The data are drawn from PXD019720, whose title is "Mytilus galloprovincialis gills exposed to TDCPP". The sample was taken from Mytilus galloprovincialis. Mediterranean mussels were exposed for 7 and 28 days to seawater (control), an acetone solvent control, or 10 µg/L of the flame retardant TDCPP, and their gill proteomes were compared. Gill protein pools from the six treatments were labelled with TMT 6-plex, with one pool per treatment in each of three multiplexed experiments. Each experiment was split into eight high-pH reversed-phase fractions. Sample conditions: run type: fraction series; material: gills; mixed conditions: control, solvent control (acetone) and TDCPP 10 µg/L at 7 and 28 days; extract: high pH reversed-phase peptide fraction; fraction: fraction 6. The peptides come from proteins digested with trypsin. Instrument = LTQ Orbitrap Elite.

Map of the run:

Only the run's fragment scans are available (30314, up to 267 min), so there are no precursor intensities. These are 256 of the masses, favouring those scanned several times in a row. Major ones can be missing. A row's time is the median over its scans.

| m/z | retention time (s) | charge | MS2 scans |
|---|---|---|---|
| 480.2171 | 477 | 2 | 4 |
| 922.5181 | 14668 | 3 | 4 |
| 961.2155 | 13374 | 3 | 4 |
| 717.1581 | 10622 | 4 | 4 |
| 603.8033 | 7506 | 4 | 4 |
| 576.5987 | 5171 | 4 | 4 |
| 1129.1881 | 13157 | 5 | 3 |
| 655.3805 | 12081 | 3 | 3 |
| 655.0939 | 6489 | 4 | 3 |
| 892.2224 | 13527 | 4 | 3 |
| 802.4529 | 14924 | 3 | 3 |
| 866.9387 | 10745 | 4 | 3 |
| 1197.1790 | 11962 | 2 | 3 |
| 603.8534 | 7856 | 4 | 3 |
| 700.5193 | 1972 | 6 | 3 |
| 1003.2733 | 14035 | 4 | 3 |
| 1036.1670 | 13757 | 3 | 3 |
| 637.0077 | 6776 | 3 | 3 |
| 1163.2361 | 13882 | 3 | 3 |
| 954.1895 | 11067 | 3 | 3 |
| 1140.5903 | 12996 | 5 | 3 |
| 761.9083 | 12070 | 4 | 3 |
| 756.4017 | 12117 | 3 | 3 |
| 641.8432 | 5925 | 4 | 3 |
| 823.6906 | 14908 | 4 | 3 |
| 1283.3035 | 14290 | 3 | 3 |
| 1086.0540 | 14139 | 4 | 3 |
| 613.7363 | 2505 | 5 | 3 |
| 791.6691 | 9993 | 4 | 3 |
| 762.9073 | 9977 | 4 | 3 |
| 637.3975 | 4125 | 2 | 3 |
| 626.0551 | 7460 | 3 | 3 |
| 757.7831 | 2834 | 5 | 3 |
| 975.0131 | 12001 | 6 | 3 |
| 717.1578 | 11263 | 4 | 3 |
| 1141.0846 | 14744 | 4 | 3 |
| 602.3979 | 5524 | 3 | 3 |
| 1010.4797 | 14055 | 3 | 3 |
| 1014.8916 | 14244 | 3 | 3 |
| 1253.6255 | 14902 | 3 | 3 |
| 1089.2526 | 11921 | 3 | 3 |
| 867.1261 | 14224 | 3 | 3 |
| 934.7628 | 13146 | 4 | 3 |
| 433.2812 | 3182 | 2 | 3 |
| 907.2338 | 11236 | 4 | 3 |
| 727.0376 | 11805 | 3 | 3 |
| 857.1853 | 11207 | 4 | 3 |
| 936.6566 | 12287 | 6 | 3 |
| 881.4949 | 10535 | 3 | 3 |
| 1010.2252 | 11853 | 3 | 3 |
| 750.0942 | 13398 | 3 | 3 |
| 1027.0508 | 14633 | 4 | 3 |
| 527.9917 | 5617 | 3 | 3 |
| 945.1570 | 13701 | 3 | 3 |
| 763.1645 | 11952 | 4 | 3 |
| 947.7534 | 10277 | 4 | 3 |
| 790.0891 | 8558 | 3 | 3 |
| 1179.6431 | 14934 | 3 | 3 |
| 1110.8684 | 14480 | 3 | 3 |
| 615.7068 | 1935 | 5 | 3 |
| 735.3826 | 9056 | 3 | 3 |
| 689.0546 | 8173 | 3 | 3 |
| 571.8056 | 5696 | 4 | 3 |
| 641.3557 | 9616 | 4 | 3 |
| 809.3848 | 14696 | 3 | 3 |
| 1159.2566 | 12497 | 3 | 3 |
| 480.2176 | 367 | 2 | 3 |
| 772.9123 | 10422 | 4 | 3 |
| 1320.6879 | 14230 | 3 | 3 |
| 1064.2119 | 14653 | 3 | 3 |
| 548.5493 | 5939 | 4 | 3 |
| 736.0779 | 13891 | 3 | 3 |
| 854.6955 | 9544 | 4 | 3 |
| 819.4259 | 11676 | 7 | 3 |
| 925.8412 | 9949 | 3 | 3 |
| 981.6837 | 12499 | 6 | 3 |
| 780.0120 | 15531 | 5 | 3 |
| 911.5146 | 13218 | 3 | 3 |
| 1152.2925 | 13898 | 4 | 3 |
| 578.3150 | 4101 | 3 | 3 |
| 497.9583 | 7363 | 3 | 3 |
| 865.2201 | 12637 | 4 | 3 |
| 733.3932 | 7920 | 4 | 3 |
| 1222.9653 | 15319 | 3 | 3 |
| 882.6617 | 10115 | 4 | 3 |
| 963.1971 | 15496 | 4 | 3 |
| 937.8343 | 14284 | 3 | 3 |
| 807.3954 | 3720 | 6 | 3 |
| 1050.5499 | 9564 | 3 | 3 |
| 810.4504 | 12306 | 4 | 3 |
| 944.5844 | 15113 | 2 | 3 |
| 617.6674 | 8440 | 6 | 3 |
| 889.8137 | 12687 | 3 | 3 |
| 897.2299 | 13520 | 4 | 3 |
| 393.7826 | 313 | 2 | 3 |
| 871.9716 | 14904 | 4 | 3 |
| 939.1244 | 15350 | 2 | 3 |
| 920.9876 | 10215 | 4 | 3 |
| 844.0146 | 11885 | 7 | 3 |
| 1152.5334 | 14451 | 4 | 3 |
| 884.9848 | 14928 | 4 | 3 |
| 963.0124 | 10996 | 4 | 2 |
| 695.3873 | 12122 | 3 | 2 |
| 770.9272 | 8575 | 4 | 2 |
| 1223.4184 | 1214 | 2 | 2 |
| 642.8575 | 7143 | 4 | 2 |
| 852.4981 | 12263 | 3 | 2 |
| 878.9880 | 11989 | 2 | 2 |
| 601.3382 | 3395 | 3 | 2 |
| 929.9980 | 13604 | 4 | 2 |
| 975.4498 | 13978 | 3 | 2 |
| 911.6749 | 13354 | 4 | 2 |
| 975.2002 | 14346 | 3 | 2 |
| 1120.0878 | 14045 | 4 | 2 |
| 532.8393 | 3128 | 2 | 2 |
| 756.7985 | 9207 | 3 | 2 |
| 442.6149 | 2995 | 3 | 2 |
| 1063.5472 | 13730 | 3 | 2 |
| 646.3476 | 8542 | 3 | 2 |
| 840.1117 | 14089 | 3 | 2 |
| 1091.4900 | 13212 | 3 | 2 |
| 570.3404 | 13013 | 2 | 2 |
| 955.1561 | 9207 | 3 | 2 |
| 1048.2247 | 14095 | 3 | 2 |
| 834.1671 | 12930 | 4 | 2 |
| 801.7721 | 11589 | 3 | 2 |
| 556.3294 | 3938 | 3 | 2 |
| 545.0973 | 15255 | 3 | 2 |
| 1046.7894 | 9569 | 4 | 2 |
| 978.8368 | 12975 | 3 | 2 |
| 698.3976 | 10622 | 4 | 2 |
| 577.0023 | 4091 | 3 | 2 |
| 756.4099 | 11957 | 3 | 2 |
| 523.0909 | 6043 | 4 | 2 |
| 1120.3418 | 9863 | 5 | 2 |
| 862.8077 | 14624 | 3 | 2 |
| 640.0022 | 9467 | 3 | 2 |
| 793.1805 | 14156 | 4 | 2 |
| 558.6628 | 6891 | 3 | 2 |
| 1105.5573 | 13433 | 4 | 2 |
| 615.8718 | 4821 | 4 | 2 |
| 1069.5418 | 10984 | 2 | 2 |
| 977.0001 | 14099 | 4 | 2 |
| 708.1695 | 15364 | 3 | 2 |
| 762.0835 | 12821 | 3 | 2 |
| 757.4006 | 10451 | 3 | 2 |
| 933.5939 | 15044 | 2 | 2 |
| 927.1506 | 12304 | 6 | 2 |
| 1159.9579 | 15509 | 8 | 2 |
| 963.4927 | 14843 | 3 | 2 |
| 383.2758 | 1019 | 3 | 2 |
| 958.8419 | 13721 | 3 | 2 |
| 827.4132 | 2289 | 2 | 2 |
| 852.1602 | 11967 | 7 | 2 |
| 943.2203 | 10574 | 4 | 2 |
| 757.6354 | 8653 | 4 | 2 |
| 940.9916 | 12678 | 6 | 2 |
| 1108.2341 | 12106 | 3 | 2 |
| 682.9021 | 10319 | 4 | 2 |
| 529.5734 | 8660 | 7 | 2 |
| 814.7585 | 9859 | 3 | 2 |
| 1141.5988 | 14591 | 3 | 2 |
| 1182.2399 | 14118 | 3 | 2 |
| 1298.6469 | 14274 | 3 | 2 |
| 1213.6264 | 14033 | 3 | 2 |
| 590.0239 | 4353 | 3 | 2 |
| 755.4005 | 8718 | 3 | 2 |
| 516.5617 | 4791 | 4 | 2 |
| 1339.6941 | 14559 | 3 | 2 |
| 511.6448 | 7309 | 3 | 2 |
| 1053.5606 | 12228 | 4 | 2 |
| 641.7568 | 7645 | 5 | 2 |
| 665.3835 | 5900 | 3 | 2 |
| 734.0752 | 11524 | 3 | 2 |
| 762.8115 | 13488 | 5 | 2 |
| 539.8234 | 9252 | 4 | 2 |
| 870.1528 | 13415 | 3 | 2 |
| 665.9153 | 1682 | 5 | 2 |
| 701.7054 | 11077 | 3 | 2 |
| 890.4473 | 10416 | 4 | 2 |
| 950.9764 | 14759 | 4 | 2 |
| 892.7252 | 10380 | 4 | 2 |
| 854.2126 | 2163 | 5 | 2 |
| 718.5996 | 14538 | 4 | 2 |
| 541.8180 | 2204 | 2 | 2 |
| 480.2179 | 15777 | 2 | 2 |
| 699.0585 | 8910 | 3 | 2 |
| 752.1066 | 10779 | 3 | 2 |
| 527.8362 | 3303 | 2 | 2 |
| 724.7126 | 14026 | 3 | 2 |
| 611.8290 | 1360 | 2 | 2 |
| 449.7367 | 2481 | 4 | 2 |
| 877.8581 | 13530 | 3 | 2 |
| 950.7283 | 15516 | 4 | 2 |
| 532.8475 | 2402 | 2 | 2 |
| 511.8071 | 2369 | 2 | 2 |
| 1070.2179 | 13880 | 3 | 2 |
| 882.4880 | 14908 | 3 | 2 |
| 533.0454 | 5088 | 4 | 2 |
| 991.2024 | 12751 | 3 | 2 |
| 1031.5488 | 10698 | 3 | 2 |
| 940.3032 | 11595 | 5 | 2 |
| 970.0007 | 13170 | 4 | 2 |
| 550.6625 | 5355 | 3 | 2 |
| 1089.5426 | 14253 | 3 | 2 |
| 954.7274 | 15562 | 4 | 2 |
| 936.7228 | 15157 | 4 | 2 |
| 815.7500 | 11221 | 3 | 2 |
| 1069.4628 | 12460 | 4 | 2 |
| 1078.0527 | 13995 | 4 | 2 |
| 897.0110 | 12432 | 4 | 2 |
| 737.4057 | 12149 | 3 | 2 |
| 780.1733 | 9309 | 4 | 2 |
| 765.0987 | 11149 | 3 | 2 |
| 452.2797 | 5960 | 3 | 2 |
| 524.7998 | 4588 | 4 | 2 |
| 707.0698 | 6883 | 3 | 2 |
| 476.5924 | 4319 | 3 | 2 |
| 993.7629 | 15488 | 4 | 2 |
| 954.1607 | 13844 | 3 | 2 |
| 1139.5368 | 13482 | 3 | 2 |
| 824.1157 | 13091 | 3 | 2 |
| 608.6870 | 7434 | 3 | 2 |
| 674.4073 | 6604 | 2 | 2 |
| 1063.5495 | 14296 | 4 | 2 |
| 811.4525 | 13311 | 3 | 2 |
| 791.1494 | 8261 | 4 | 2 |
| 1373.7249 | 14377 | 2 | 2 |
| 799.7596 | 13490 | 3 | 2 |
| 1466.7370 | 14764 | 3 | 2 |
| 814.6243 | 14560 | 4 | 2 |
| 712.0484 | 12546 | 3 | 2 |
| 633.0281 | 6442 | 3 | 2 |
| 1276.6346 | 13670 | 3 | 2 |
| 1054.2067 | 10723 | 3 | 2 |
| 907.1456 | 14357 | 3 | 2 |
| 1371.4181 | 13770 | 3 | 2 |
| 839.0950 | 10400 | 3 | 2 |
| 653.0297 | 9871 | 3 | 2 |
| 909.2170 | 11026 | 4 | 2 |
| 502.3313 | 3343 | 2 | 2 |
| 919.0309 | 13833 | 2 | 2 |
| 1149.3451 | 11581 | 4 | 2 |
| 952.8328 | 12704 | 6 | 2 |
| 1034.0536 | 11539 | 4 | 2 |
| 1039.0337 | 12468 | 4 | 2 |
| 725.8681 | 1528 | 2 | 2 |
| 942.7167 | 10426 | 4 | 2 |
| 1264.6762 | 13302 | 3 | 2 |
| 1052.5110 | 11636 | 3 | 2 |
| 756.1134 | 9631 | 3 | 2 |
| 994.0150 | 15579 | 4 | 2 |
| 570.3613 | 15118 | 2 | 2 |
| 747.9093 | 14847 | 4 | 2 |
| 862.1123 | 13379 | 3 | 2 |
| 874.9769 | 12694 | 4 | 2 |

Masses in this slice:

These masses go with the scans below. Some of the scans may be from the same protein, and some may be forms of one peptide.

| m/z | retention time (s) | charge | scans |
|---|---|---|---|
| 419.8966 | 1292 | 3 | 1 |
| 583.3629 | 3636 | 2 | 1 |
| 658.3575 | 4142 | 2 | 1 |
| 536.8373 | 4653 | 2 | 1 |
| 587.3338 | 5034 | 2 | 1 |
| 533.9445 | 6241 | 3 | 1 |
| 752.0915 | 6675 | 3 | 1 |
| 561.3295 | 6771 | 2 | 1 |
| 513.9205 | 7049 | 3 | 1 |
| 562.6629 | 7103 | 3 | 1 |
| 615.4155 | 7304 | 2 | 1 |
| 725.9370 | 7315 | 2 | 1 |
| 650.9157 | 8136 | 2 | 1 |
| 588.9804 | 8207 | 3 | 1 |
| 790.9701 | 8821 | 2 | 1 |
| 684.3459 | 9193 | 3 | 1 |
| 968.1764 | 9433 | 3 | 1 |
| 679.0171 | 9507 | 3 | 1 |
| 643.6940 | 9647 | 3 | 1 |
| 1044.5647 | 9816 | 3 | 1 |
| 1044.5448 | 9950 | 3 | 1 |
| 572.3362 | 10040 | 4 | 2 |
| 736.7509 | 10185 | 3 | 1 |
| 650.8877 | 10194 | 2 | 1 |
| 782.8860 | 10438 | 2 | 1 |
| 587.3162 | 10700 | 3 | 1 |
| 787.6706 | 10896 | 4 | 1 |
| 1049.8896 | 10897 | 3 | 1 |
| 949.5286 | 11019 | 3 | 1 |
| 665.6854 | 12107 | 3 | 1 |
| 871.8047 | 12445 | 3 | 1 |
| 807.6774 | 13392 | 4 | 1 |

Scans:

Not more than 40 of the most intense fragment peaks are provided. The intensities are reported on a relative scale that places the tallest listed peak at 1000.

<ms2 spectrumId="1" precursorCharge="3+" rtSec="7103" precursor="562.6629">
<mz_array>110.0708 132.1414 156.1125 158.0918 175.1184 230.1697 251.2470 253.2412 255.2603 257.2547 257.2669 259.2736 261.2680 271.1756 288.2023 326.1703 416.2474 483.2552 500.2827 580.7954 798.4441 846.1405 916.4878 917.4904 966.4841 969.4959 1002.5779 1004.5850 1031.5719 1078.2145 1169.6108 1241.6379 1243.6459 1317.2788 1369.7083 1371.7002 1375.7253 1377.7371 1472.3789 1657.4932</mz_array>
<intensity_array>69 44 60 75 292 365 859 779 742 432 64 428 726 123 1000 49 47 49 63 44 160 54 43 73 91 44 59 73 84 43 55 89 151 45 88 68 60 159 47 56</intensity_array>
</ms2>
Candidate peptides:
* (+229.16)-WK(+229.16)DNALPDLR (99%)
From: Uncharacterized protein (MGAL_10B021315, A0A8B6DQ74)
Peak annotations: y1-NH3 158.0918, y1 175.1184, tag ion 230.1697, y2-NH3 271.1756, y2 288.2023, internal LPD 326.1703, b1 416.2474, y4-NH3 483.2552, y4 500.2827, y7 798.4441, b4 1002.5779

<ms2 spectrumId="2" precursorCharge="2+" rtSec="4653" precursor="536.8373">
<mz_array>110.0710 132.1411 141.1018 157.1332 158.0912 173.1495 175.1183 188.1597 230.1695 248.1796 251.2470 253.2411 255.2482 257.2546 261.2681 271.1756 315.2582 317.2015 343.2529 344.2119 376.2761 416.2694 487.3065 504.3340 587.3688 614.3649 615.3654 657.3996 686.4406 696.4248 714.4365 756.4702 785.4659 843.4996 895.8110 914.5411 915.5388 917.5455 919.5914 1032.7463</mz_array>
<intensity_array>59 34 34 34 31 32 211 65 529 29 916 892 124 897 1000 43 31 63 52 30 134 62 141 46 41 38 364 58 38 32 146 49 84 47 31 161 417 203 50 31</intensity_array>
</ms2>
Candidate peptides:
* (+229.16)-SVAQVALR (99%)
From: NADP-dependent oxidoreductase domain-containing protein (MGAL_10B072365, A0A8B6GMK7)
Peak annotations: y1-NH3 158.0912, y1 175.1183, tag ion 230.1695, y2-NH3 271.1756, b1 317.2015, b2 416.2694, b3 487.3065, a4 587.3688, b4 615.3654, y6 657.3996, a5 686.4406, b5-H2O 696.4248, b5 714.4365, y7 756.4702, b6 785.4659

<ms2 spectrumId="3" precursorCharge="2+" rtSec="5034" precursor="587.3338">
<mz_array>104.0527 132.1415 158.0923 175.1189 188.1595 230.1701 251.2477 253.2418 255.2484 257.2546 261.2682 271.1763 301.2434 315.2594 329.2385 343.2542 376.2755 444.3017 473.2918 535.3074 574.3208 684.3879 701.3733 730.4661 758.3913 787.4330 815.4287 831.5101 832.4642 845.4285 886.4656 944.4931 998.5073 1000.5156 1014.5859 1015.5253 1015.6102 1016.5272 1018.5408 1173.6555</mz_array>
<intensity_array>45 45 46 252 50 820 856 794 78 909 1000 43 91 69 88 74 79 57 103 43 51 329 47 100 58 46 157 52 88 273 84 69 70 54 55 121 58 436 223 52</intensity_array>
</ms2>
Candidate peptides:
* (+229.16)-VSGPNMALR (99%)
From: Acyl-CoA dehydrogenase family member 10 (MGAL_10B045120, A0A8B6H501)
Peak annotations: imm(M) 104.0527, y1-NH3 158.0923, y1 175.1189, tag ion 230.1701, y2-NH3 271.1763, a1 301.2434, b1 329.2385, b3 473.2918, b5 684.3879, y6 701.3733, y7 758.3913, a6 787.4330, b6 815.4287, y8 845.4285, b7 886.4656, precursor 1173.6555

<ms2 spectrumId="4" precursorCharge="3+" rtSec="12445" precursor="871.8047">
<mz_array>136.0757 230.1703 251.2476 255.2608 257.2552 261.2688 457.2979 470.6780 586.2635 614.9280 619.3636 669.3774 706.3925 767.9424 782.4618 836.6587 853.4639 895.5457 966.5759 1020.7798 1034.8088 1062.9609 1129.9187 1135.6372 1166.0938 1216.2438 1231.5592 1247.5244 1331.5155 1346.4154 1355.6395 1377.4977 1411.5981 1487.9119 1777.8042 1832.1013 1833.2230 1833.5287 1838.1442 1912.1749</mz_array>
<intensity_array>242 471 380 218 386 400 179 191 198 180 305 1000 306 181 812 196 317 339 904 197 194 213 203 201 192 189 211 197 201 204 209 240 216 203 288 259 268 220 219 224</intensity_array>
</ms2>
Candidate peptides:
* (+229.16)-LNPDLIAIGYGQFEFSDQK(+229.16) (90%)
From: Dynein axonemal intermediate chain 4 (MGAL_10B048870, A0A8B6GZR0)
Peak annotations: imm(Y) 136.0757, tag ion 230.1703, b2 457.2979, y3 619.3636, b4 669.3774, y4 706.3925, b5 782.4618, y5 853.4639, b6 895.5457, b7 966.5759

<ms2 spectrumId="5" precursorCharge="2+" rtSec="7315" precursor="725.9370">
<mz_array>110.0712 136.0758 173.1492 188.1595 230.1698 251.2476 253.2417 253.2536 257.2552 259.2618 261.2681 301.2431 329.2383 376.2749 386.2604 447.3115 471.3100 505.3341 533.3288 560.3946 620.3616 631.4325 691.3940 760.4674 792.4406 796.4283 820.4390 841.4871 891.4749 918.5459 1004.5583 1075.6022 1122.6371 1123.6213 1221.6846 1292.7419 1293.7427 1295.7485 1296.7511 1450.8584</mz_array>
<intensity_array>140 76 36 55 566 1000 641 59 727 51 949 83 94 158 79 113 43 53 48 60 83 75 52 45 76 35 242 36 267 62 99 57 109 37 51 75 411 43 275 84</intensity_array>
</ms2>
Candidate peptides:
* (+229.16)-VGFSAEAIAK(+229.16) (99%)
From: Oligosaccharyltransferase complex subunit gamma (MGAL_10B039783, A0A8B6DQT8)
Peak annotations: tag ion 230.1698, a1 301.2431, b1 329.2383, y1 376.2749, b2 386.2604, y2 447.3115, a3 505.3341, b3 533.3288, y3 560.3946, b4 620.3616, y4 631.4325, b5 691.3940, y5 760.4674, a6 792.4406, b6 820.4390, b7 891.4749, y7 918.5459, b8 1004.5583, b9 1075.6022, y9 1122.6371, precursor 1450.8584

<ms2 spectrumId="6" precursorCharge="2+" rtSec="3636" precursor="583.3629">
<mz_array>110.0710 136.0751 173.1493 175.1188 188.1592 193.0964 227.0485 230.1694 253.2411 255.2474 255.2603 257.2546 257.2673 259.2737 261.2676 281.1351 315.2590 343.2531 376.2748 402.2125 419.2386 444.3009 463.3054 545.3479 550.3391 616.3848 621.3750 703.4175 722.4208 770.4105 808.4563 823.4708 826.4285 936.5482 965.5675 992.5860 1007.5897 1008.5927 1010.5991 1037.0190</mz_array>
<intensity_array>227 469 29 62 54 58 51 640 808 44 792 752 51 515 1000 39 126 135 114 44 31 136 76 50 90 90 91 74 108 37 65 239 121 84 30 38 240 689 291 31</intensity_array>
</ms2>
Candidate peptides:
* (+229.16)-LTTASSK(+229.16) (99%)
From: ADP-ribosylation factor GTPase-activating protein 1 (MGAL_10B089790, A0A8B6EBP4)
Peak annotations: tag ion 230.1694, a1 315.2590, b1 343.2531, y1 376.2748, b2 444.3009, y2 463.3054, b3 545.3479, y3 550.3391, b4 616.3848, y4 621.3750, b5 703.4175, y5 722.4208, y6 823.4708

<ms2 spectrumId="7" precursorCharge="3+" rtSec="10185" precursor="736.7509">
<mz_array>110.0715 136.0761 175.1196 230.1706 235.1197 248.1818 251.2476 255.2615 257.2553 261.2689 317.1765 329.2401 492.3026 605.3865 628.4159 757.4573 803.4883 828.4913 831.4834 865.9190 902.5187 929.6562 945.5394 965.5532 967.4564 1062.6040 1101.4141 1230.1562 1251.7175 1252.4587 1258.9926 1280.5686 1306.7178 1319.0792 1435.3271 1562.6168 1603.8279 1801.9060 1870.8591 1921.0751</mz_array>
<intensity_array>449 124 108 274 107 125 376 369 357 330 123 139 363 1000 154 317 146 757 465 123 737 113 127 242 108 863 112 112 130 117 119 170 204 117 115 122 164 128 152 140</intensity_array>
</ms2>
Candidate peptides:
* (+229.16)-VYLPEAPFPHAELVAIGR (99%)
From: Integrator complex subunit 9 (MGAL_10B064671, A0A8B6DD05)
Peak annotations: imm(H) 110.0715, imm(Y) 136.0761, y1 175.1196, tag ion 230.1706, internal PH 235.1197, b1 329.2401, b2 492.3026, b3 605.3865, y6 628.4159, y7 757.4573, a5 803.4883, y8 828.4913, b5 831.4834, b6 902.5187, y9 965.5532, y10 1062.6040, y12 1306.7178

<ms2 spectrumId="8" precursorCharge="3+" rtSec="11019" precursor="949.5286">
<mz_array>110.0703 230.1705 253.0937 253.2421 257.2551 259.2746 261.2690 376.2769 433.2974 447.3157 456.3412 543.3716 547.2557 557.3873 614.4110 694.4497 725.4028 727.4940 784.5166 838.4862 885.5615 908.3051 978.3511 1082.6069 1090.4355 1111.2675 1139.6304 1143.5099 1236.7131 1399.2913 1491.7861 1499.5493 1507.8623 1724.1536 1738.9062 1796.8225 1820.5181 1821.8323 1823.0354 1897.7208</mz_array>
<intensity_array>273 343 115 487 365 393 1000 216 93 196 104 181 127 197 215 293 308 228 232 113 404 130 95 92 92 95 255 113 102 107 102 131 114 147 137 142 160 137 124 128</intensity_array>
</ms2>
Candidate peptides:
* (+229.16)-TLVAIGTHDLDTIQGPFIYDAK(+229.16) (99%)
From: Phenylalanyl-tRNA synthetase beta chain (MGAL_10B005185, A0A8B6HDM8)
Peak annotations: imm(H) 110.0703, tag ion 230.1705, y1 376.2769, y2 447.3157, b3 543.3716, b4 614.4110, y4 725.4028, b5 727.4940, b6 784.5166, y5 838.4862, b7 885.5615, y7 1082.6069, y8 1139.6304

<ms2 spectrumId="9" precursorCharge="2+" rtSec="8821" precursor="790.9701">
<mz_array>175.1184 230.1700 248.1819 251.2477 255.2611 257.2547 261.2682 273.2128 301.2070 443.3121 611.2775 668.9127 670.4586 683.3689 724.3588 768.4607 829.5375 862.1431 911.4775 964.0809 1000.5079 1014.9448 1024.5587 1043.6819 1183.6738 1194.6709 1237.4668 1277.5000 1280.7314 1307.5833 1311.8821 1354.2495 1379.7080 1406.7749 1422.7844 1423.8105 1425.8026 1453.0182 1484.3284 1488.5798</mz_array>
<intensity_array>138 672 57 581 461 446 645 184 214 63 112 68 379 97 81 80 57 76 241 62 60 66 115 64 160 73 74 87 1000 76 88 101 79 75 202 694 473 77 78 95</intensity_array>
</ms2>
Candidate peptides:
* (+229.16)-APGNNIDLIGVIR (99%)
From: Replication factor A1 (MGAL_10B047418, A0A8B6DDT6)
Peak annotations: y1 175.1184, tag ion 230.1700, a1 273.2128, b1 301.2070, internal PGNNID 611.2775, y6 670.4586, b5 683.3689, y7-NH3 768.4607, b7 911.4775, b8 1024.5587, y11 1183.6738, b10 1194.6709, y12 1280.7314

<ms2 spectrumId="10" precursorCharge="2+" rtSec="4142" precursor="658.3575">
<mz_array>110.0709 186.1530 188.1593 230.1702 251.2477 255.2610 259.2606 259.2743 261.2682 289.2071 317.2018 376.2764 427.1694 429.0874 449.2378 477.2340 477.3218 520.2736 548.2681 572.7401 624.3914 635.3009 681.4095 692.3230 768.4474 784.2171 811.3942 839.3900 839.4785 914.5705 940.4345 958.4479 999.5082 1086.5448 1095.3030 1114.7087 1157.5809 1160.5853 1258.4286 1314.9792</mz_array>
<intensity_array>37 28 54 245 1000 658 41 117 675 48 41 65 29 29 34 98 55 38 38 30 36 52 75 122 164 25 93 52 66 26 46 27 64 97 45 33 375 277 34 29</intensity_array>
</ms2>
Candidate peptides:
* (+229.16)-SC(+57.02)ASGFTK(+229.16) (99%)
From: Uncharacterized protein (MGAL_10B077682, A0A8B6BZV6)
Peak annotations: tag ion 230.1702, a1 289.2071, b1 317.2018, y1 376.2764, a2 449.2378, b2 477.2340, y2 477.3218, a3 520.2736, b3 548.2681, y3 624.3914, b4 635.3009, y4 681.4095, b5 692.3230, y5 768.4474, a6 811.3942, b6 839.3900, y6 839.4785, b7 940.4345, y7 999.5082

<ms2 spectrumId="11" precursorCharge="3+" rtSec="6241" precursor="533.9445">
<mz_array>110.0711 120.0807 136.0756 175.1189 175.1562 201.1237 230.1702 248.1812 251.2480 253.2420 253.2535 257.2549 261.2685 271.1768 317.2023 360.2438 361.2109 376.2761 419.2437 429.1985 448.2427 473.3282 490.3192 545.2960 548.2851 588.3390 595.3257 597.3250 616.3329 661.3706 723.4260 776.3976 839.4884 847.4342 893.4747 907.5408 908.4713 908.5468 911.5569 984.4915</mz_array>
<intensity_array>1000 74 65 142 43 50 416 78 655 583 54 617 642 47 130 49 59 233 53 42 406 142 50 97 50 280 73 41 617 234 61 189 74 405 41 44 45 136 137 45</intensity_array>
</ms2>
Candidate peptides:
* (+229.16)-SMPAHADLEMLR (99%)
From: Dynein axonemal intermediate chain 4 (MGAL_10B048870, A0A8B6GZR0)
Peak annotations: imm(H) 110.0711, y1 175.1189, tag ion 230.1702, y2-NH3 271.1768, b1 317.2023, y3 419.2437, internal ADLE 429.1985, b2 448.2427, b3 545.2960, y4 548.2851, a4 588.3390, b4 616.3329, y5 661.3706, y6 776.3976, y7 847.4342, y8 984.4915

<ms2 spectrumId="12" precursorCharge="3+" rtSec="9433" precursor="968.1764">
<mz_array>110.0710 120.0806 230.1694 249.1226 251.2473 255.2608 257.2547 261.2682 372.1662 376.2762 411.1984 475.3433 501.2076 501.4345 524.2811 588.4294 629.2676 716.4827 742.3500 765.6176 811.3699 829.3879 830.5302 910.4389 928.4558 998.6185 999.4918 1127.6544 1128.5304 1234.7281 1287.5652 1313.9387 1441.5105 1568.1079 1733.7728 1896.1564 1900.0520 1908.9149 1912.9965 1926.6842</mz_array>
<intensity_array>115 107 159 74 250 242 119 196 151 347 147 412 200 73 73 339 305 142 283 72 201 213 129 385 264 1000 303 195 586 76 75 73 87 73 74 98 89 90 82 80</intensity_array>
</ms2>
Candidate peptides:
* AYHEQLSVAEITNATFEPANQLVK(+229.16) (99%)
From: a variant or close relative of Tubulin alpha chain (MGAL_10B051705, A0A8B6E981)
Peak annotations: imm(H) 110.0710, imm(F) 120.0806, tag ion 230.1694, internal TF 249.1226, b3 372.1662, y1 376.2762, internal PANQ 411.1984, y2 475.3433, b4 501.2076, internal PANQL 524.2811, y3 588.4294, b5 629.2676, y4 716.4827, b6 742.3500, b7-H2O 811.3699, b7 829.3879, y5 830.5302, b8-H2O 910.4389, b8 928.4558, y7 998.6185, b9 999.4918, y8 1127.6544, b10 1128.5304

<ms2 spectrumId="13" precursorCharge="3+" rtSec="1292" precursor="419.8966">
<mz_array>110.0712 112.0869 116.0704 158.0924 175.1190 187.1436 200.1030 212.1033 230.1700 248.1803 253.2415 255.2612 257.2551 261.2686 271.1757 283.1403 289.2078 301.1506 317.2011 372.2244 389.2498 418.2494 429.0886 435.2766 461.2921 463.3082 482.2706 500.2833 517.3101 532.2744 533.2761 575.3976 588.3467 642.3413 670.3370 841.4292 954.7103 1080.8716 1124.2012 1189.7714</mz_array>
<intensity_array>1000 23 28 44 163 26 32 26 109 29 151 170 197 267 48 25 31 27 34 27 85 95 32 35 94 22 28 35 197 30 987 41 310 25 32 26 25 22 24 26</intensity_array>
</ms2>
Candidate peptides:
* (+229.16)-STDHAQTLR (99%)
From: VWFA domain-containing protein (MGAL_10B016145, A0A8B6BU85)
Peak annotations: imm(H) 110.0712, imm(R-NH3) 112.0869, y1-NH3 158.0924, y1 175.1190, internal AQ 200.1030, tag ion 230.1700, y2-NH3 271.1757, internal AQT-H2O 283.1403, a1 289.2078, internal AQT 301.1506, b1 317.2011, y3-NH3 372.2244, y3 389.2498, b2 418.2494, y4-NH3 500.2833, y4 517.3101, b3 533.2761, y5 588.3467, a4 642.3413, b4 670.3370

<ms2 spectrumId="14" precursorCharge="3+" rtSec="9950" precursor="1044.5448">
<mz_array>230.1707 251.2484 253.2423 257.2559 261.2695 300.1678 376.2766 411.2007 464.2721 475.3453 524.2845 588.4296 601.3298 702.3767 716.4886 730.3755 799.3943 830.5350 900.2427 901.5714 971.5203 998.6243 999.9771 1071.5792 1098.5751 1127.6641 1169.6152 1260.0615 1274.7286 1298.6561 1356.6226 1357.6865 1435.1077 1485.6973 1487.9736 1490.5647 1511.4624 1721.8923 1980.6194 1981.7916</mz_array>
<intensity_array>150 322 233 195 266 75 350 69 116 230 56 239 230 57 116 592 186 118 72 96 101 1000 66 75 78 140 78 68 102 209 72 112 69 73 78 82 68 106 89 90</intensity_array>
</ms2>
Candidate peptides:
* (+229.16)-AYHES(-18.01)LSVAEITNAC(+57.02)FEPANQLVK(+229.16) (50%)
* (+229.16)-AYHESLS(-18.01)VAEITNAC(+57.02)FEPANQLVK(+229.16) (35%)
* something unlisted (15%)
The fragments leave the site open.
From: a variant or close relative of Tubulin alpha chain (MGAL_10B051705, A0A8B6E981)
Peak annotations (top candidate): tag ion 230.1707, y1 376.2766, internal PANQ 411.2007, b2 464.2721, y2 475.3453, internal PANQL 524.2845, y3 588.4296, b3 601.3298, a4 702.3767, y4 716.4886, b4 730.3755, b5 799.3943, y5 830.5350, y6 901.5714, y7 998.6243, b8 1098.5751, y8 1127.6641, b9 1169.6152, y9 1274.7286, b10 1298.6561

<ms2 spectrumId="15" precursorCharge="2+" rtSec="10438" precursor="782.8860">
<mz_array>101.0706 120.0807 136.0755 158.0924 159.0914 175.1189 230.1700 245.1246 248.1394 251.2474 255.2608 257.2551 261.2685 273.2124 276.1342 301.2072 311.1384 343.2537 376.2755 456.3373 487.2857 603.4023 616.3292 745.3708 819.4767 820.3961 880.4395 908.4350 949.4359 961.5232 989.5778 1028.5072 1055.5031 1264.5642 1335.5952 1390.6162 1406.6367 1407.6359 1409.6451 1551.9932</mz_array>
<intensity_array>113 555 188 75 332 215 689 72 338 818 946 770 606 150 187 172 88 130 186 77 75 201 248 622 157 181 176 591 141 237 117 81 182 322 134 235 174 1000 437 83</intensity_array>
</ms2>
Candidate peptides:
* (+229.16)-AWEEYFFTSR (99%)
From: Mitochondrial cytochrome c oxidase subunit VIc/VIIs domain-containing protein (MGAL_10B042912, A0A8B6G918)
Peak annotations: imm(F) 120.0807, imm(Y) 136.0755, y1-NH3 158.0924, imm(W) 159.0914, y1 175.1189, tag ion 230.1700, y2-NH3 245.1246, a1 273.2124, b1 301.2072, b2 487.2857, b3 616.3292, b4 745.3708, y6 820.3961, a5 880.4395, b5 908.4350, y7 949.4359, b6 1055.5031, y9 1264.5642

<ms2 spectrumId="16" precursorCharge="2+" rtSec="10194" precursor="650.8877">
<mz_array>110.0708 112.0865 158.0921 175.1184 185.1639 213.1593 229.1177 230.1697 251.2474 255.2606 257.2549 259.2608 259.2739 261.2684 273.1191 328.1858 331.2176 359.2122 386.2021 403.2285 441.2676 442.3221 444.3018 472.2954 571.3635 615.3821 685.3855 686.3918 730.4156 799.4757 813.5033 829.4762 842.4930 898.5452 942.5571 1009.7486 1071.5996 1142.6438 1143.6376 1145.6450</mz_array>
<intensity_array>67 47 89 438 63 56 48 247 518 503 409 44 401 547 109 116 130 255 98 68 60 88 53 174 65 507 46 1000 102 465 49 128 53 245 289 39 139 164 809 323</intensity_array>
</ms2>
Candidate peptides:
* (+229.16)-EIVDLVLDR (99%)
From: Tubulin alpha chain (MGAL_10B051705, A0A8B6E981)
Peak annotations: imm(R-NH3) 112.0865, y1-NH3 158.0921, y1 175.1184, internal IV-CO 185.1639, internal IV 213.1593, internal DL 229.1177, tag ion 230.1697, y2-NH3 273.1191, internal IVD 328.1858, a1 331.2176, b1 359.2122, y3-NH3 386.2021, y3 403.2285, internal IVDL 441.2676, a2 444.3018, b2 472.2954, b3 571.3635, y5 615.3821, b4 686.3918, b5 799.4757, y7 829.4762, b6 898.5452, y8 942.5571

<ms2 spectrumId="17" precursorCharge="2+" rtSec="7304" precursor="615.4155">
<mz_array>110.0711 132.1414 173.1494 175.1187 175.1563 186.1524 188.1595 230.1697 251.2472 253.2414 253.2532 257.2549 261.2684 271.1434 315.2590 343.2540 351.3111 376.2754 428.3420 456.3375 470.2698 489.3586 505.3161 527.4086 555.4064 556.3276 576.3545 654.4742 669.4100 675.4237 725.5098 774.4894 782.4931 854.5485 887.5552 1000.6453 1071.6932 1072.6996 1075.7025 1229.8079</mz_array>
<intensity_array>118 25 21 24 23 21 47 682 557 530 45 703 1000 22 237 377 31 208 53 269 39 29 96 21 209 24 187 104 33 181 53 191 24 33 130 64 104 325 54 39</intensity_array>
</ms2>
Candidate peptides:
* (+229.16)-LIVVAEK(+229.16) (99%)
From: Uncharacterized protein (MGAL_10B079331, A0A8B6HP62)
Peak annotations: tag ion 230.1697, a1 315.2590, b1 343.2540, y1 376.2754, a2 428.3420, b2 456.3375, y2 505.3161, a3 527.4086, b3 555.4064, y3 576.3545, b4 654.4742, y4 675.4237, b5 725.5098, y5 774.4894, b6 854.5485

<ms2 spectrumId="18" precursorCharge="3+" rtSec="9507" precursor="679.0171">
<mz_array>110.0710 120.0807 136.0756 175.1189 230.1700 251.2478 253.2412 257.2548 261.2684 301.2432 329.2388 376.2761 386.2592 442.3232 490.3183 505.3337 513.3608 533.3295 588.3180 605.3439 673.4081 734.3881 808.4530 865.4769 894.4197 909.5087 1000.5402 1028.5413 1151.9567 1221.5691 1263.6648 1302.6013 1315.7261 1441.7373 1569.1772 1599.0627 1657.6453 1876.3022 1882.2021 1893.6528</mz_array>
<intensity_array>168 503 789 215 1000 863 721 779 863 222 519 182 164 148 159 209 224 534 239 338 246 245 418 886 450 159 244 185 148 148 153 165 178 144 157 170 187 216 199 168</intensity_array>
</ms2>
Candidate peptides:
* (+229.16)-GVFFQGYLC(+57.02)EDNK(+229.16) (98%)
From: Guanine nucleotide exchange factor VAV (MGAL_10B020369, A0A8B6GFJ4)
Peak annotations: imm(F) 120.0807, imm(Y) 136.0756, tag ion 230.1700, y1 376.2761, b2 386.2592, y2 490.3183, a3 505.3337, b3 533.3295, y3-NH3 588.3180, y3 605.3439, y4 734.3881, b5 808.4530, b6 865.4769, y5 894.4197, a7 1000.5402, b7 1028.5413

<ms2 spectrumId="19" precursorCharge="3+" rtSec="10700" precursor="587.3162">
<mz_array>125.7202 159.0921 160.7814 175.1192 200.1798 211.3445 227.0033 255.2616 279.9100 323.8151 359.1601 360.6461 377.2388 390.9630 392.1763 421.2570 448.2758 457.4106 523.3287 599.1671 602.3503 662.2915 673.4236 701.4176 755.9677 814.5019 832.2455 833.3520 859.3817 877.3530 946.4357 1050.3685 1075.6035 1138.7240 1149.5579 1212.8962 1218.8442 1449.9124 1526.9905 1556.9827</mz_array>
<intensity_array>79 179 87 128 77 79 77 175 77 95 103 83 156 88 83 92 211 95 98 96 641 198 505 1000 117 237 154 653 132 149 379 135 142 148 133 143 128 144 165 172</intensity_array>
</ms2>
Candidate peptides:
* (+229.16)-FAPGVLIGNWGEDR (99%)
From: Uncharacterized protein (MGAL_10B021315, A0A8B6DQ74)
Peak annotations: imm(W) 159.0921, y1 175.1192, b1 377.2388, b2 448.2758, b4 602.3503, y5 662.2915, a5 673.4236, b5 701.4176, b6 814.5019, y7 833.3520, y8 946.4357

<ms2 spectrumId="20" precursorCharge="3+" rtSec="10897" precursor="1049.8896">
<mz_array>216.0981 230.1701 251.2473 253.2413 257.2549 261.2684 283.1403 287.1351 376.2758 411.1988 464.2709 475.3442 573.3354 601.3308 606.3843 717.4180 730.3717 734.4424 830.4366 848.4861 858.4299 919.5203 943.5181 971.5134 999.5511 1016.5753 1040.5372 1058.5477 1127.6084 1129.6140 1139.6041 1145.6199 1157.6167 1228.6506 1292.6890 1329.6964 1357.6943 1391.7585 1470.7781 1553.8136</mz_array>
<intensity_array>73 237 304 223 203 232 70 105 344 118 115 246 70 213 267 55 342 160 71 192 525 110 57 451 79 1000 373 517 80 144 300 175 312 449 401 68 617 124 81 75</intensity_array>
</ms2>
Candidate peptides:
* (+229.16)-AYHEQLSVAEITNAVFEPANQMVK(+229.16) (99%)
From: Tubulin alpha chain (MGAL_10B051705, A0A8B6E981)
Peak annotations: internal TN 216.0981, tag ion 230.1701, internal PAN 283.1403, internal TNA 287.1351, y1 376.2758, internal PANQ 411.1988, b2 464.2709, y2 475.3442, a3 573.3354, b3 601.3308, y3 606.3843, y4-NH3 717.4180, b4 730.3717, y4 734.4424, y13-H2O^2 830.4366, y5 848.4861, b5 858.4299, y6 919.5203, a6 943.5181, b6 971.5134, y7-NH3 999.5511, y7 1016.5753, b7-H2O 1040.5372, b7 1058.5477, y8-H2O 1127.6084, a8 1129.6140, b8-H2O 1139.6041, y8 1145.6199, b8 1157.6167, b9 1228.6506, y9 1292.6890, a10 1329.6964, b10 1357.6943, y10 1391.7585, b11 1470.7781, b12-H2O 1553.8136

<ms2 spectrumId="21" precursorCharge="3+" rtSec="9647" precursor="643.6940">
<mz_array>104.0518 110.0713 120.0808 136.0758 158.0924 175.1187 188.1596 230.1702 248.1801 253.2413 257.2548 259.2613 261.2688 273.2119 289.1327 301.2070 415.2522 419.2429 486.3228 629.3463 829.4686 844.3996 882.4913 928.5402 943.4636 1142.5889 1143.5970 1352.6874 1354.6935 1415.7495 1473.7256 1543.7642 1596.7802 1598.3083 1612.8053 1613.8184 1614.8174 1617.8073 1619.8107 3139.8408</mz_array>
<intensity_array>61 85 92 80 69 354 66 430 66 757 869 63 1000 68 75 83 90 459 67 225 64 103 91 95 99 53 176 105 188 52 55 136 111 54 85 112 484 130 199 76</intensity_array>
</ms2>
Candidate peptides:
* (+229.16)-ANVDK(+229.16)VFYDLMR (99%)
From: small monomeric GTPase (MGAL_10B004323, A0A8B6BKG8)
Peak annotations: imm(M) 104.0518, imm(F) 120.0808, imm(Y) 136.0758, y1-NH3 158.0924, y1 175.1187, tag ion 230.1702, a1 273.2119, y2-NH3 289.1327, b1 301.2070, b2 415.2522, y3 419.2429, a3 486.3228, b4 629.3463, y6 844.3996, y7 943.4636, y9 1415.7495

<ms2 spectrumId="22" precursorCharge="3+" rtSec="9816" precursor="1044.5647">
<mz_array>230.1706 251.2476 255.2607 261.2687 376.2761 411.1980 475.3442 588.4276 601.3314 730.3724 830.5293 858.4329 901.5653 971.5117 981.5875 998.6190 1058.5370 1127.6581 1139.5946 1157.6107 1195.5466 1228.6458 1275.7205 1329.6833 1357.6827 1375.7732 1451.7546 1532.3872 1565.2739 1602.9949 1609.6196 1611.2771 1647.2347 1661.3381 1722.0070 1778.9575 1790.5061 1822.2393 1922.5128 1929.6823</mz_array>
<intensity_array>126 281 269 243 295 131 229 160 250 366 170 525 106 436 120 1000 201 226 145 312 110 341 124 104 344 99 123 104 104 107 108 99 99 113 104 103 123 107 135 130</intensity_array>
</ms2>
Compared with scan 12, the neutral mass is about 229.16 Da heavier. The peaks in common include scan 12's y1, y2, y3, y5, y7 and y8. Moved by the same mass: scan 12's b3 to 601.3314, b4 to 730.3724, b5 to 858.4329, b6 to 971.5117, b7 to 1058.5370.
Candidate peptides:
* (+229.16)-AYHEQLSVAEITNATFEPANQLVK(+229.16) (99%)
From: a variant or close relative of Tubulin alpha chain (MGAL_10B051705, A0A8B6E981)
Peak annotations: tag ion 230.1706, y1 376.2761, internal PANQ 411.1980, y2 475.3442, y3 588.4276, b3 601.3314, b4 730.3724, y5 830.5293, b5 858.4329, y6 901.5653, b6 971.5117, y7-NH3 981.5875, y7 998.6190, b7 1058.5370, y8 1127.6581, b8-H2O 1139.5946, b8 1157.6107, b9 1228.6458, b10 1357.6827, y10 1375.7732

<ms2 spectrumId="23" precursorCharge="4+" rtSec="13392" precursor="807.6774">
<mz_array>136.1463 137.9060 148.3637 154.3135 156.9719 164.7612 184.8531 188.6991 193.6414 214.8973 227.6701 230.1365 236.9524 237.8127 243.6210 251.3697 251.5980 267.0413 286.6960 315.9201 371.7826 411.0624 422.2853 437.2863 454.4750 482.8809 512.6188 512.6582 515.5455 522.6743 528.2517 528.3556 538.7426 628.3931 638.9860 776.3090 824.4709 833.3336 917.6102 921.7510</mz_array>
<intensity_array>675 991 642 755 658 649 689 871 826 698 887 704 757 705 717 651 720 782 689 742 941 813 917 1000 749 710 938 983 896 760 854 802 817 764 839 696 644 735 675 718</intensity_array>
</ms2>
Candidate peptides: unknown

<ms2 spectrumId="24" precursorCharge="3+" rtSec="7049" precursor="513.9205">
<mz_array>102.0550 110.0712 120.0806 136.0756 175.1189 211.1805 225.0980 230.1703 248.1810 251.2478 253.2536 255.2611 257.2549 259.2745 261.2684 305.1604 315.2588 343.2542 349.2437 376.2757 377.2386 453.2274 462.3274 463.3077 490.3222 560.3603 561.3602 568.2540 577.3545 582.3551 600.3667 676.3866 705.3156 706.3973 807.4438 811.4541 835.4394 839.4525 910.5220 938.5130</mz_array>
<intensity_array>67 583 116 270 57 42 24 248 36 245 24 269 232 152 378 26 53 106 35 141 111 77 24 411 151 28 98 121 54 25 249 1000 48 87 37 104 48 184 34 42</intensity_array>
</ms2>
Candidate peptides:
* (+229.16)-IFSEEHDMFR (99%)
From: Acyl-CoA dehydrogenase/oxidase N-terminal domain-containing protein (MGAL_10B044758, A0A8B6CNH5)
Peak annotations: imm(E) 102.0550, imm(H) 110.0712, imm(F) 120.0806, y1 175.1189, tag ion 230.1703, y2-NH3 305.1604, a1 315.2588, b1 343.2542, y3 453.2274, a2 462.3274, b2 490.3222, y4 568.2540, b3 577.3545, y5 705.3156, b4 706.3973, a5 807.4438, b5 835.4394
Probable second peptide in the scan: (+229.16)-FLADYVHSK(+229.16), 3+, precursor 513.30. Ions: y1 376.2757, y2 463.3077, b3 561.3602, y3 600.3667, b4 676.3866, b5 839.4525, b6 938.5130

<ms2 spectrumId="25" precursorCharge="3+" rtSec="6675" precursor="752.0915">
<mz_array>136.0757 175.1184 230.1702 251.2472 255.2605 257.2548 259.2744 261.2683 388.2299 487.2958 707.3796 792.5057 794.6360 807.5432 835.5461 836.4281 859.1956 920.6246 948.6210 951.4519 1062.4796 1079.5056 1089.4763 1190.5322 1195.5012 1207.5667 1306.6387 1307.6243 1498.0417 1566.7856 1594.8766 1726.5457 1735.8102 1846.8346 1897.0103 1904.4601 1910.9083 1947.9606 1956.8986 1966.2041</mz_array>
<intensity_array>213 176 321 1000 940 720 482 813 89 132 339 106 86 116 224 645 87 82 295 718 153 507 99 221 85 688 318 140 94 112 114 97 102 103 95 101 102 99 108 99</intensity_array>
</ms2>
Candidate peptides:
* (+229.16)-K(+229.16)TFIVQQDEGYVVNR (99%)
From: Ciliogenesis-associated TTC17-interacting protein (MGAL_10B050850, A0A8B6ELN6)
Peak annotations: imm(Y) 136.0757, y1 175.1184, tag ion 230.1702, y3 388.2299, y4 487.2958, y6 707.3796, a3 807.5432, b3 835.5461, y7 836.4281, a4 920.6246, b4 948.6210, y8 951.4519, y9-NH3 1062.4796, y9 1079.5056, y10-NH3 1190.5322, y10 1207.5667, y11 1306.6387, y13 1566.7856

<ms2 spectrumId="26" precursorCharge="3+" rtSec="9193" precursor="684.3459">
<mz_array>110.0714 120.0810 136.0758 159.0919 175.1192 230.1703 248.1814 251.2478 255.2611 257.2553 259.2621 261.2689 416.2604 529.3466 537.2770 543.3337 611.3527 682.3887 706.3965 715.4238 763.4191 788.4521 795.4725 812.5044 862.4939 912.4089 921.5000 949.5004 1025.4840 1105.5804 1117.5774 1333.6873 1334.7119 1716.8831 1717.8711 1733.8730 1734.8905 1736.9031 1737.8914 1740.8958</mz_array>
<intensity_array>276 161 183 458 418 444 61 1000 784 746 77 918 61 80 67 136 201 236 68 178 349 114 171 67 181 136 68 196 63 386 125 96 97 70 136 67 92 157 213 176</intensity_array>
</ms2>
Candidate peptides:
* (+229.16)-GTC(+57.02)SYGGIVYQVGASFR (90%)
From: VWFC domain-containing protein (MGAL_10B074676, A0A8B6EZH8)
Peak annotations: imm(F) 120.0810, imm(Y) 136.0758, y1 175.1192, tag ion 230.1703, y5 537.2770, b7 912.4089, b8 1025.4840

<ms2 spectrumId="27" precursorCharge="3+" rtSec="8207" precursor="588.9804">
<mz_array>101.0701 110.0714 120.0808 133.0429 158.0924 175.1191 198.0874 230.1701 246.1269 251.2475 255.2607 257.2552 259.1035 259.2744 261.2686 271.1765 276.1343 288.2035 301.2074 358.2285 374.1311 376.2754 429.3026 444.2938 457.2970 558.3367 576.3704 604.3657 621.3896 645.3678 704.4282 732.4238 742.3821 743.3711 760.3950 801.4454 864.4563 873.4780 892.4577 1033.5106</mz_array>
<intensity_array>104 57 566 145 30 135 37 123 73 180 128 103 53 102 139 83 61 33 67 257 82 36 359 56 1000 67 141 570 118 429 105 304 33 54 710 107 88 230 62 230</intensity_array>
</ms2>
Candidate peptides:
* (+229.16)-AGVFQC(+57.02)IDSNGVIR (99%)
From: Mitochondrial cytochrome c oxidase subunit VIc/VIIs domain-containing protein (MGAL_10B042912, A0A8B6G918)
Peak annotations: imm(Q) 101.0701, imm(F) 120.0808, imm(C(cam)) 133.0429, y1-NH3 158.0924, y1 175.1191, tag ion 230.1701, internal SNG 259.1035, y2-NH3 271.1765, internal FQ 276.1343, y2 288.2035, b1 301.2074, b2 358.2285, internal DSNG 374.1311, a3 429.3026, y4 444.2938, b3 457.2970, y5 558.3367, a4 576.3704, b4 604.3657, y6 645.3678, a5 704.4282, b5 732.4238, y7-H2O 742.3821, y7-NH3 743.3711, y7 760.3950, a6 864.4563, y8 873.4780, b6 892.4577, y9 1033.5106

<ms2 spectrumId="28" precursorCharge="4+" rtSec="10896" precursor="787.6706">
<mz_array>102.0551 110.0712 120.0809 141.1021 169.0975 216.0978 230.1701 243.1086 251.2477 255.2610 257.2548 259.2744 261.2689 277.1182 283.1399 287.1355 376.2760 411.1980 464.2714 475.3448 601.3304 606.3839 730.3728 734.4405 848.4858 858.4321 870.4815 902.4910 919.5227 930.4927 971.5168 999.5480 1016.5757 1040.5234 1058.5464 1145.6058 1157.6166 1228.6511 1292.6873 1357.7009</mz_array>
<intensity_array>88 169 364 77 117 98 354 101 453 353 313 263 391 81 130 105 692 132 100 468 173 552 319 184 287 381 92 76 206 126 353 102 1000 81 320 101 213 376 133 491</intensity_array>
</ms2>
The same neutral mass as scan 20, in a different charge state and at about the same time. Shared peaks include scan 20's y1, y2, y3, y4, y5, y6, y7 and y9.
Candidate peptides:
* (+229.16)-AYHEQLSVAEITNAVFEPANQMVK(+229.16) (99%)
From: Tubulin alpha chain (MGAL_10B051705, A0A8B6E981)
Peak annotations: imm(E) 102.0551, imm(H) 110.0712, imm(F) 120.0809, internal PA-CO 141.1021, internal PA 169.0975, internal TN 216.0978, tag ion 230.1701, internal NQ 243.1086, internal FE 277.1182, internal PAN 283.1399, internal TNA 287.1355, y1 376.2760, internal PANQ 411.1980, b2 464.2714, y2 475.3448, b3 601.3304, y3 606.3839, b4 730.3728, y4 734.4405, y5 848.4858, b5 858.4321, y6-NH3 902.4910, y6 919.5227, b6 971.5168, y7-NH3 999.5480, y7 1016.5757, b7 1058.5464, b8 1157.6166, b9 1228.6511, y9 1292.6873, b10 1357.7009

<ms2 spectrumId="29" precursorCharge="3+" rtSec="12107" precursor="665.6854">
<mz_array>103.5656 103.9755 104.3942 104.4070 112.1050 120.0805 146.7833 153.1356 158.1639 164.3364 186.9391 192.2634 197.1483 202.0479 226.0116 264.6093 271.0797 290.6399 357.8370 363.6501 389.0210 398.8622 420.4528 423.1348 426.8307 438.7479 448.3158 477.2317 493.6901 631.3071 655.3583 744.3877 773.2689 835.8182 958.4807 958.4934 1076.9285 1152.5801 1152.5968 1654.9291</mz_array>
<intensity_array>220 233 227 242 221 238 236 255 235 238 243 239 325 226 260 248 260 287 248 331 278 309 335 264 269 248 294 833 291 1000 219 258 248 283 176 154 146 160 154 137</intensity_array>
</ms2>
Candidate peptides:
* (+229.16)-SC(+57.02)PGIVDEFLTSVVSR (90%)
From: non-specific serine/threonine protein kinase (MGAL_10B038689, A0A8B6E8L2)
Peak annotations: imm(F) 120.0805, b2 477.2317, b4 631.3071, b5 744.3877, b7 958.4807, y10 1152.5968

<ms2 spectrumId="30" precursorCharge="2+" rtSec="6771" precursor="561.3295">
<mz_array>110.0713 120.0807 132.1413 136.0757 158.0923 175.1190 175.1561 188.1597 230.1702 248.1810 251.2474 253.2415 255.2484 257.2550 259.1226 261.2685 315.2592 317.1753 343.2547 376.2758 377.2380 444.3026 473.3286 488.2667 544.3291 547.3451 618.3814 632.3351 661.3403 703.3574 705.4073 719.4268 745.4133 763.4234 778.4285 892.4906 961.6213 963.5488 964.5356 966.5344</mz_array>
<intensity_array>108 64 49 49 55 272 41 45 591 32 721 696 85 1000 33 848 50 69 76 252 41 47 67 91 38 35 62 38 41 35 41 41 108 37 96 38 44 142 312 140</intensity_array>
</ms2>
Candidate peptides:
* (+229.16)-FIGATLDR (90%)
From: glutamate synthase (ferredoxin) (MGAL_10B086331, A0A8B6E3G0)
Peak annotations: imm(F) 120.0807, y1-NH3 158.0923, y1 175.1190, tag ion 230.1702, b1 377.2380, b3 547.3451, b4 618.3814, y6 632.3351, b5 719.4268, y7 745.4133

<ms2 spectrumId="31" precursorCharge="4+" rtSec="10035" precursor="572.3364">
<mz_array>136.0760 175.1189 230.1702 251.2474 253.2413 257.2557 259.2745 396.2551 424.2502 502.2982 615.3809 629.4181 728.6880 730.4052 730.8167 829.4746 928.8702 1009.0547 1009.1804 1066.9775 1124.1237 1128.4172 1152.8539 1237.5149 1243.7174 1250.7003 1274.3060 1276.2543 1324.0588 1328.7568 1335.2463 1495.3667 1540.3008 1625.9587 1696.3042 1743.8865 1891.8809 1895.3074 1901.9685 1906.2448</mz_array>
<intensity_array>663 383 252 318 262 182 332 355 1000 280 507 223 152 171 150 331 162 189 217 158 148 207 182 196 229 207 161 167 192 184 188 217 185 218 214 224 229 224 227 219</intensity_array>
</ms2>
Compared with scan 16, this peptide measures about 985.56 Da heavier. Shared peaks include scan 16's y1, y5 and y7.
Candidate peptides:
* (+229.16)-GHYTIGK(+229.16)EIVDLVLDR (90%)
From: Tubulin alpha chain (MGAL_10B051705, A0A8B6E981)
Peak annotations: imm(Y) 136.0760, y1 175.1189, tag ion 230.1702, a2 396.2551, b2 424.2502, y4 502.2982, y5 615.3809, internal TIGK(+229.16) 629.4181, y6 730.4052, y7 829.4746

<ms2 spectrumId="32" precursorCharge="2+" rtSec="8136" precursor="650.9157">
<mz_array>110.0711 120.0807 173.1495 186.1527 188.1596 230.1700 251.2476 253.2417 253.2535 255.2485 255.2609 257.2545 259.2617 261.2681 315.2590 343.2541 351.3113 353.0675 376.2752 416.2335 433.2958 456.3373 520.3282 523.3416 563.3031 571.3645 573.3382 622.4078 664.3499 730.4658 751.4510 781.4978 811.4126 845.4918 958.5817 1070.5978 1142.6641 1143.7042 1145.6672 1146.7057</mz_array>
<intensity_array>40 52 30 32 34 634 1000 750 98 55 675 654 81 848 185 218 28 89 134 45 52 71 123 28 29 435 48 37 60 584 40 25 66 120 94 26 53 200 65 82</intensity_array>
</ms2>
Candidate peptides:
* (+229.16)-IIDPLSGK(+229.16) (99%)
From: Dystonin (MGAL_10B065686, A0A8B6GZS7)
Peak annotations: tag ion 230.1700, a1 315.2590, b1 343.2541, y1 376.2752, y2 433.2958, b2 456.3373, y3 520.3282, b3 571.3645, y5 730.4658, b5 781.4978, y6 845.4918, y7 958.5817

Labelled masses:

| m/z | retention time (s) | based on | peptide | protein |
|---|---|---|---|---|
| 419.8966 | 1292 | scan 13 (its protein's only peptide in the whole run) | (+229.16)-STDHAQTLR | VWFA domain-containing protein (A0A8B6BU85) (rests on one peptide) |
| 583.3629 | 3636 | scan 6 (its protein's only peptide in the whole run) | (+229.16)-LTTASSK(+229.16) | ADP-ribosylation factor GTPase-activating protein 1 (A0A8B6EBP4) (rests on one peptide) |
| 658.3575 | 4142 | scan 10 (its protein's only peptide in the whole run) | (+229.16)-SC(+57.02)ASGFTK(+229.16) | Uncharacterized protein (A0A8B6BZV6) (rests on one peptide) |
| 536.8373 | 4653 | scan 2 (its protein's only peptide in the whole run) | (+229.16)-SVAQVALR | NADP-dependent oxidoreductase domain-containing protein (A0A8B6GMK7) (rests on one peptide) |
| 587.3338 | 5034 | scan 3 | (+229.16)-VSGPNMALR | Acyl-CoA dehydrogenase family member 10 (A0A8B6H501) |
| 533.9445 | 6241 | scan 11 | (+229.16)-SMPAHADLEMLR | Dynein axonemal intermediate chain 4 (A0A8B6GZR0) |
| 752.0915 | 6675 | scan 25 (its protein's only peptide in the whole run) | (+229.16)-K(+229.16)TFIVQQDEGYVVNR | Ciliogenesis-associated TTC17-interacting protein (A0A8B6ELN6) (rests on one peptide) |
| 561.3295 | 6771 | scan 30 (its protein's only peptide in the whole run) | (+229.16)-FIGATLDR | glutamate synthase (ferredoxin) (A0A8B6E3G0) (rests on one peptide) |
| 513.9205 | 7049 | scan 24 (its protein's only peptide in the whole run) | (+229.16)-IFSEEHDMFR | Acyl-CoA dehydrogenase/oxidase N-terminal domain-containing protein (A0A8B6CNH5) (rests on one peptide) |
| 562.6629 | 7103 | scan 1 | (+229.16)-WK(+229.16)DNALPDLR | Uncharacterized protein (A0A8B6DQ74) |
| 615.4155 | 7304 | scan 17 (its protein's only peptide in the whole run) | (+229.16)-LIVVAEK(+229.16) | Uncharacterized protein (A0A8B6HP62) (rests on one peptide) |
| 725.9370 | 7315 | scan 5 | (+229.16)-VGFSAEAIAK(+229.16) | Oligosaccharyltransferase complex subunit gamma (A0A8B6DQT8) |
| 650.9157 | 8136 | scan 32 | (+229.16)-IIDPLSGK(+229.16) | Dystonin (A0A8B6GZS7) |
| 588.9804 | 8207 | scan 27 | (+229.16)-AGVFQC(+57.02)IDSNGVIR | Mitochondrial cytochrome c oxidase subunit VIc/VIIs domain-containing protein (A0A8B6G918) |
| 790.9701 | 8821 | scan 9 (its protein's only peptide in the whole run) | (+229.16)-APGNNIDLIGVIR | Replication factor A1 (A0A8B6DDT6) (rests on one peptide) |
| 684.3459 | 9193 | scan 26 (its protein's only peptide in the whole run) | (+229.16)-GTC(+57.02)SYGGIVYQVGASFR | VWFC domain-containing protein (A0A8B6EZH8) (rests on one peptide) |
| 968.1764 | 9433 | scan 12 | AYHEQLSVAEITNATFEPANQLVK(+229.16) | a variant or close relative of Tubulin alpha chain (A0A8B6E981) |
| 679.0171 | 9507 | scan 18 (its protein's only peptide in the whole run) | (+229.16)-GVFFQGYLC(+57.02)EDNK(+229.16) | Guanine nucleotide exchange factor VAV (A0A8B6GFJ4) (rests on one peptide) |
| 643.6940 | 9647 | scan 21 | (+229.16)-ANVDK(+229.16)VFYDLMR | small monomeric GTPase (A0A8B6BKG8) |
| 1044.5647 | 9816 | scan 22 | (+229.16)-AYHEQLSVAEITNATFEPANQLVK(+229.16) | a variant or close relative of Tubulin alpha chain (A0A8B6E981) |
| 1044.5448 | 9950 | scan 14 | (+229.16)-AYHES(-18.01)LSVAEITNAC(+57.02)FEPANQLVK(+229.16) (site uncertain) | a variant or close relative of Tubulin alpha chain (A0A8B6E981) |
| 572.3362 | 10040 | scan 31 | (+229.16)-GHYTIGK(+229.16)EIVDLVLDR | Tubulin alpha chain (A0A8B6E981) |
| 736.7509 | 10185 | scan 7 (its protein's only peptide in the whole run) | (+229.16)-VYLPEAPFPHAELVAIGR | Integrator complex subunit 9 (A0A8B6DD05) (rests on one peptide) |
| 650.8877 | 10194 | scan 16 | (+229.16)-EIVDLVLDR | Tubulin alpha chain (A0A8B6E981) |
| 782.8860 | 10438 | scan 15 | (+229.16)-AWEEYFFTSR | Mitochondrial cytochrome c oxidase subunit VIc/VIIs domain-containing protein (A0A8B6G918) |
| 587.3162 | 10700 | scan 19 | (+229.16)-FAPGVLIGNWGEDR | Uncharacterized protein (A0A8B6DQ74) |
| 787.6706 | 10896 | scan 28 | (+229.16)-AYHEQLSVAEITNAVFEPANQMVK(+229.16) | Tubulin alpha chain (A0A8B6E981) |
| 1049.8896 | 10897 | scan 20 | (+229.16)-AYHEQLSVAEITNAVFEPANQMVK(+229.16) | Tubulin alpha chain (A0A8B6E981) |
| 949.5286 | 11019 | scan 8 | (+229.16)-TLVAIGTHDLDTIQGPFIYDAK(+229.16) | Phenylalanyl-tRNA synthetase beta chain (A0A8B6HDM8) |
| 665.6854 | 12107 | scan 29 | (+229.16)-SC(+57.02)PGIVDEFLTSVVSR | non-specific serine/threonine protein kinase (A0A8B6E8L2) |
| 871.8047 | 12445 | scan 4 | (+229.16)-LNPDLIAIGYGQFEFSDQK(+229.16) | Dynein axonemal intermediate chain 4 (A0A8B6GZR0) |
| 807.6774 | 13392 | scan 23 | unassigned | - |

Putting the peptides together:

- Scans 1 and 19: 2 peptides of Uncharacterized protein (MGAL_10B021315, A0A8B6DQ74). These scans cover residues 20-33 and 103-112 of its 222 residues.
- Scans 4 and 11: 2 peptides of Dynein axonemal intermediate chain 4 (MGAL_10B048870, A0A8B6GZR0). These scans cover residues 69-87 and 392-403 of its 434 residues.
- Scans 12, 14, 16, 20, 22, 28 and 31: 5 peptides of Tubulin alpha chain (MGAL_10B051705, A0A8B6E981) or of its close relatives.
- Scans 15 and 27: 2 peptides of Mitochondrial cytochrome c oxidase subunit VIc/VIIs domain-containing protein (MGAL_10B042912, A0A8B6G918). These scans cover residues 38-47 and 67-80 of its 84 residues.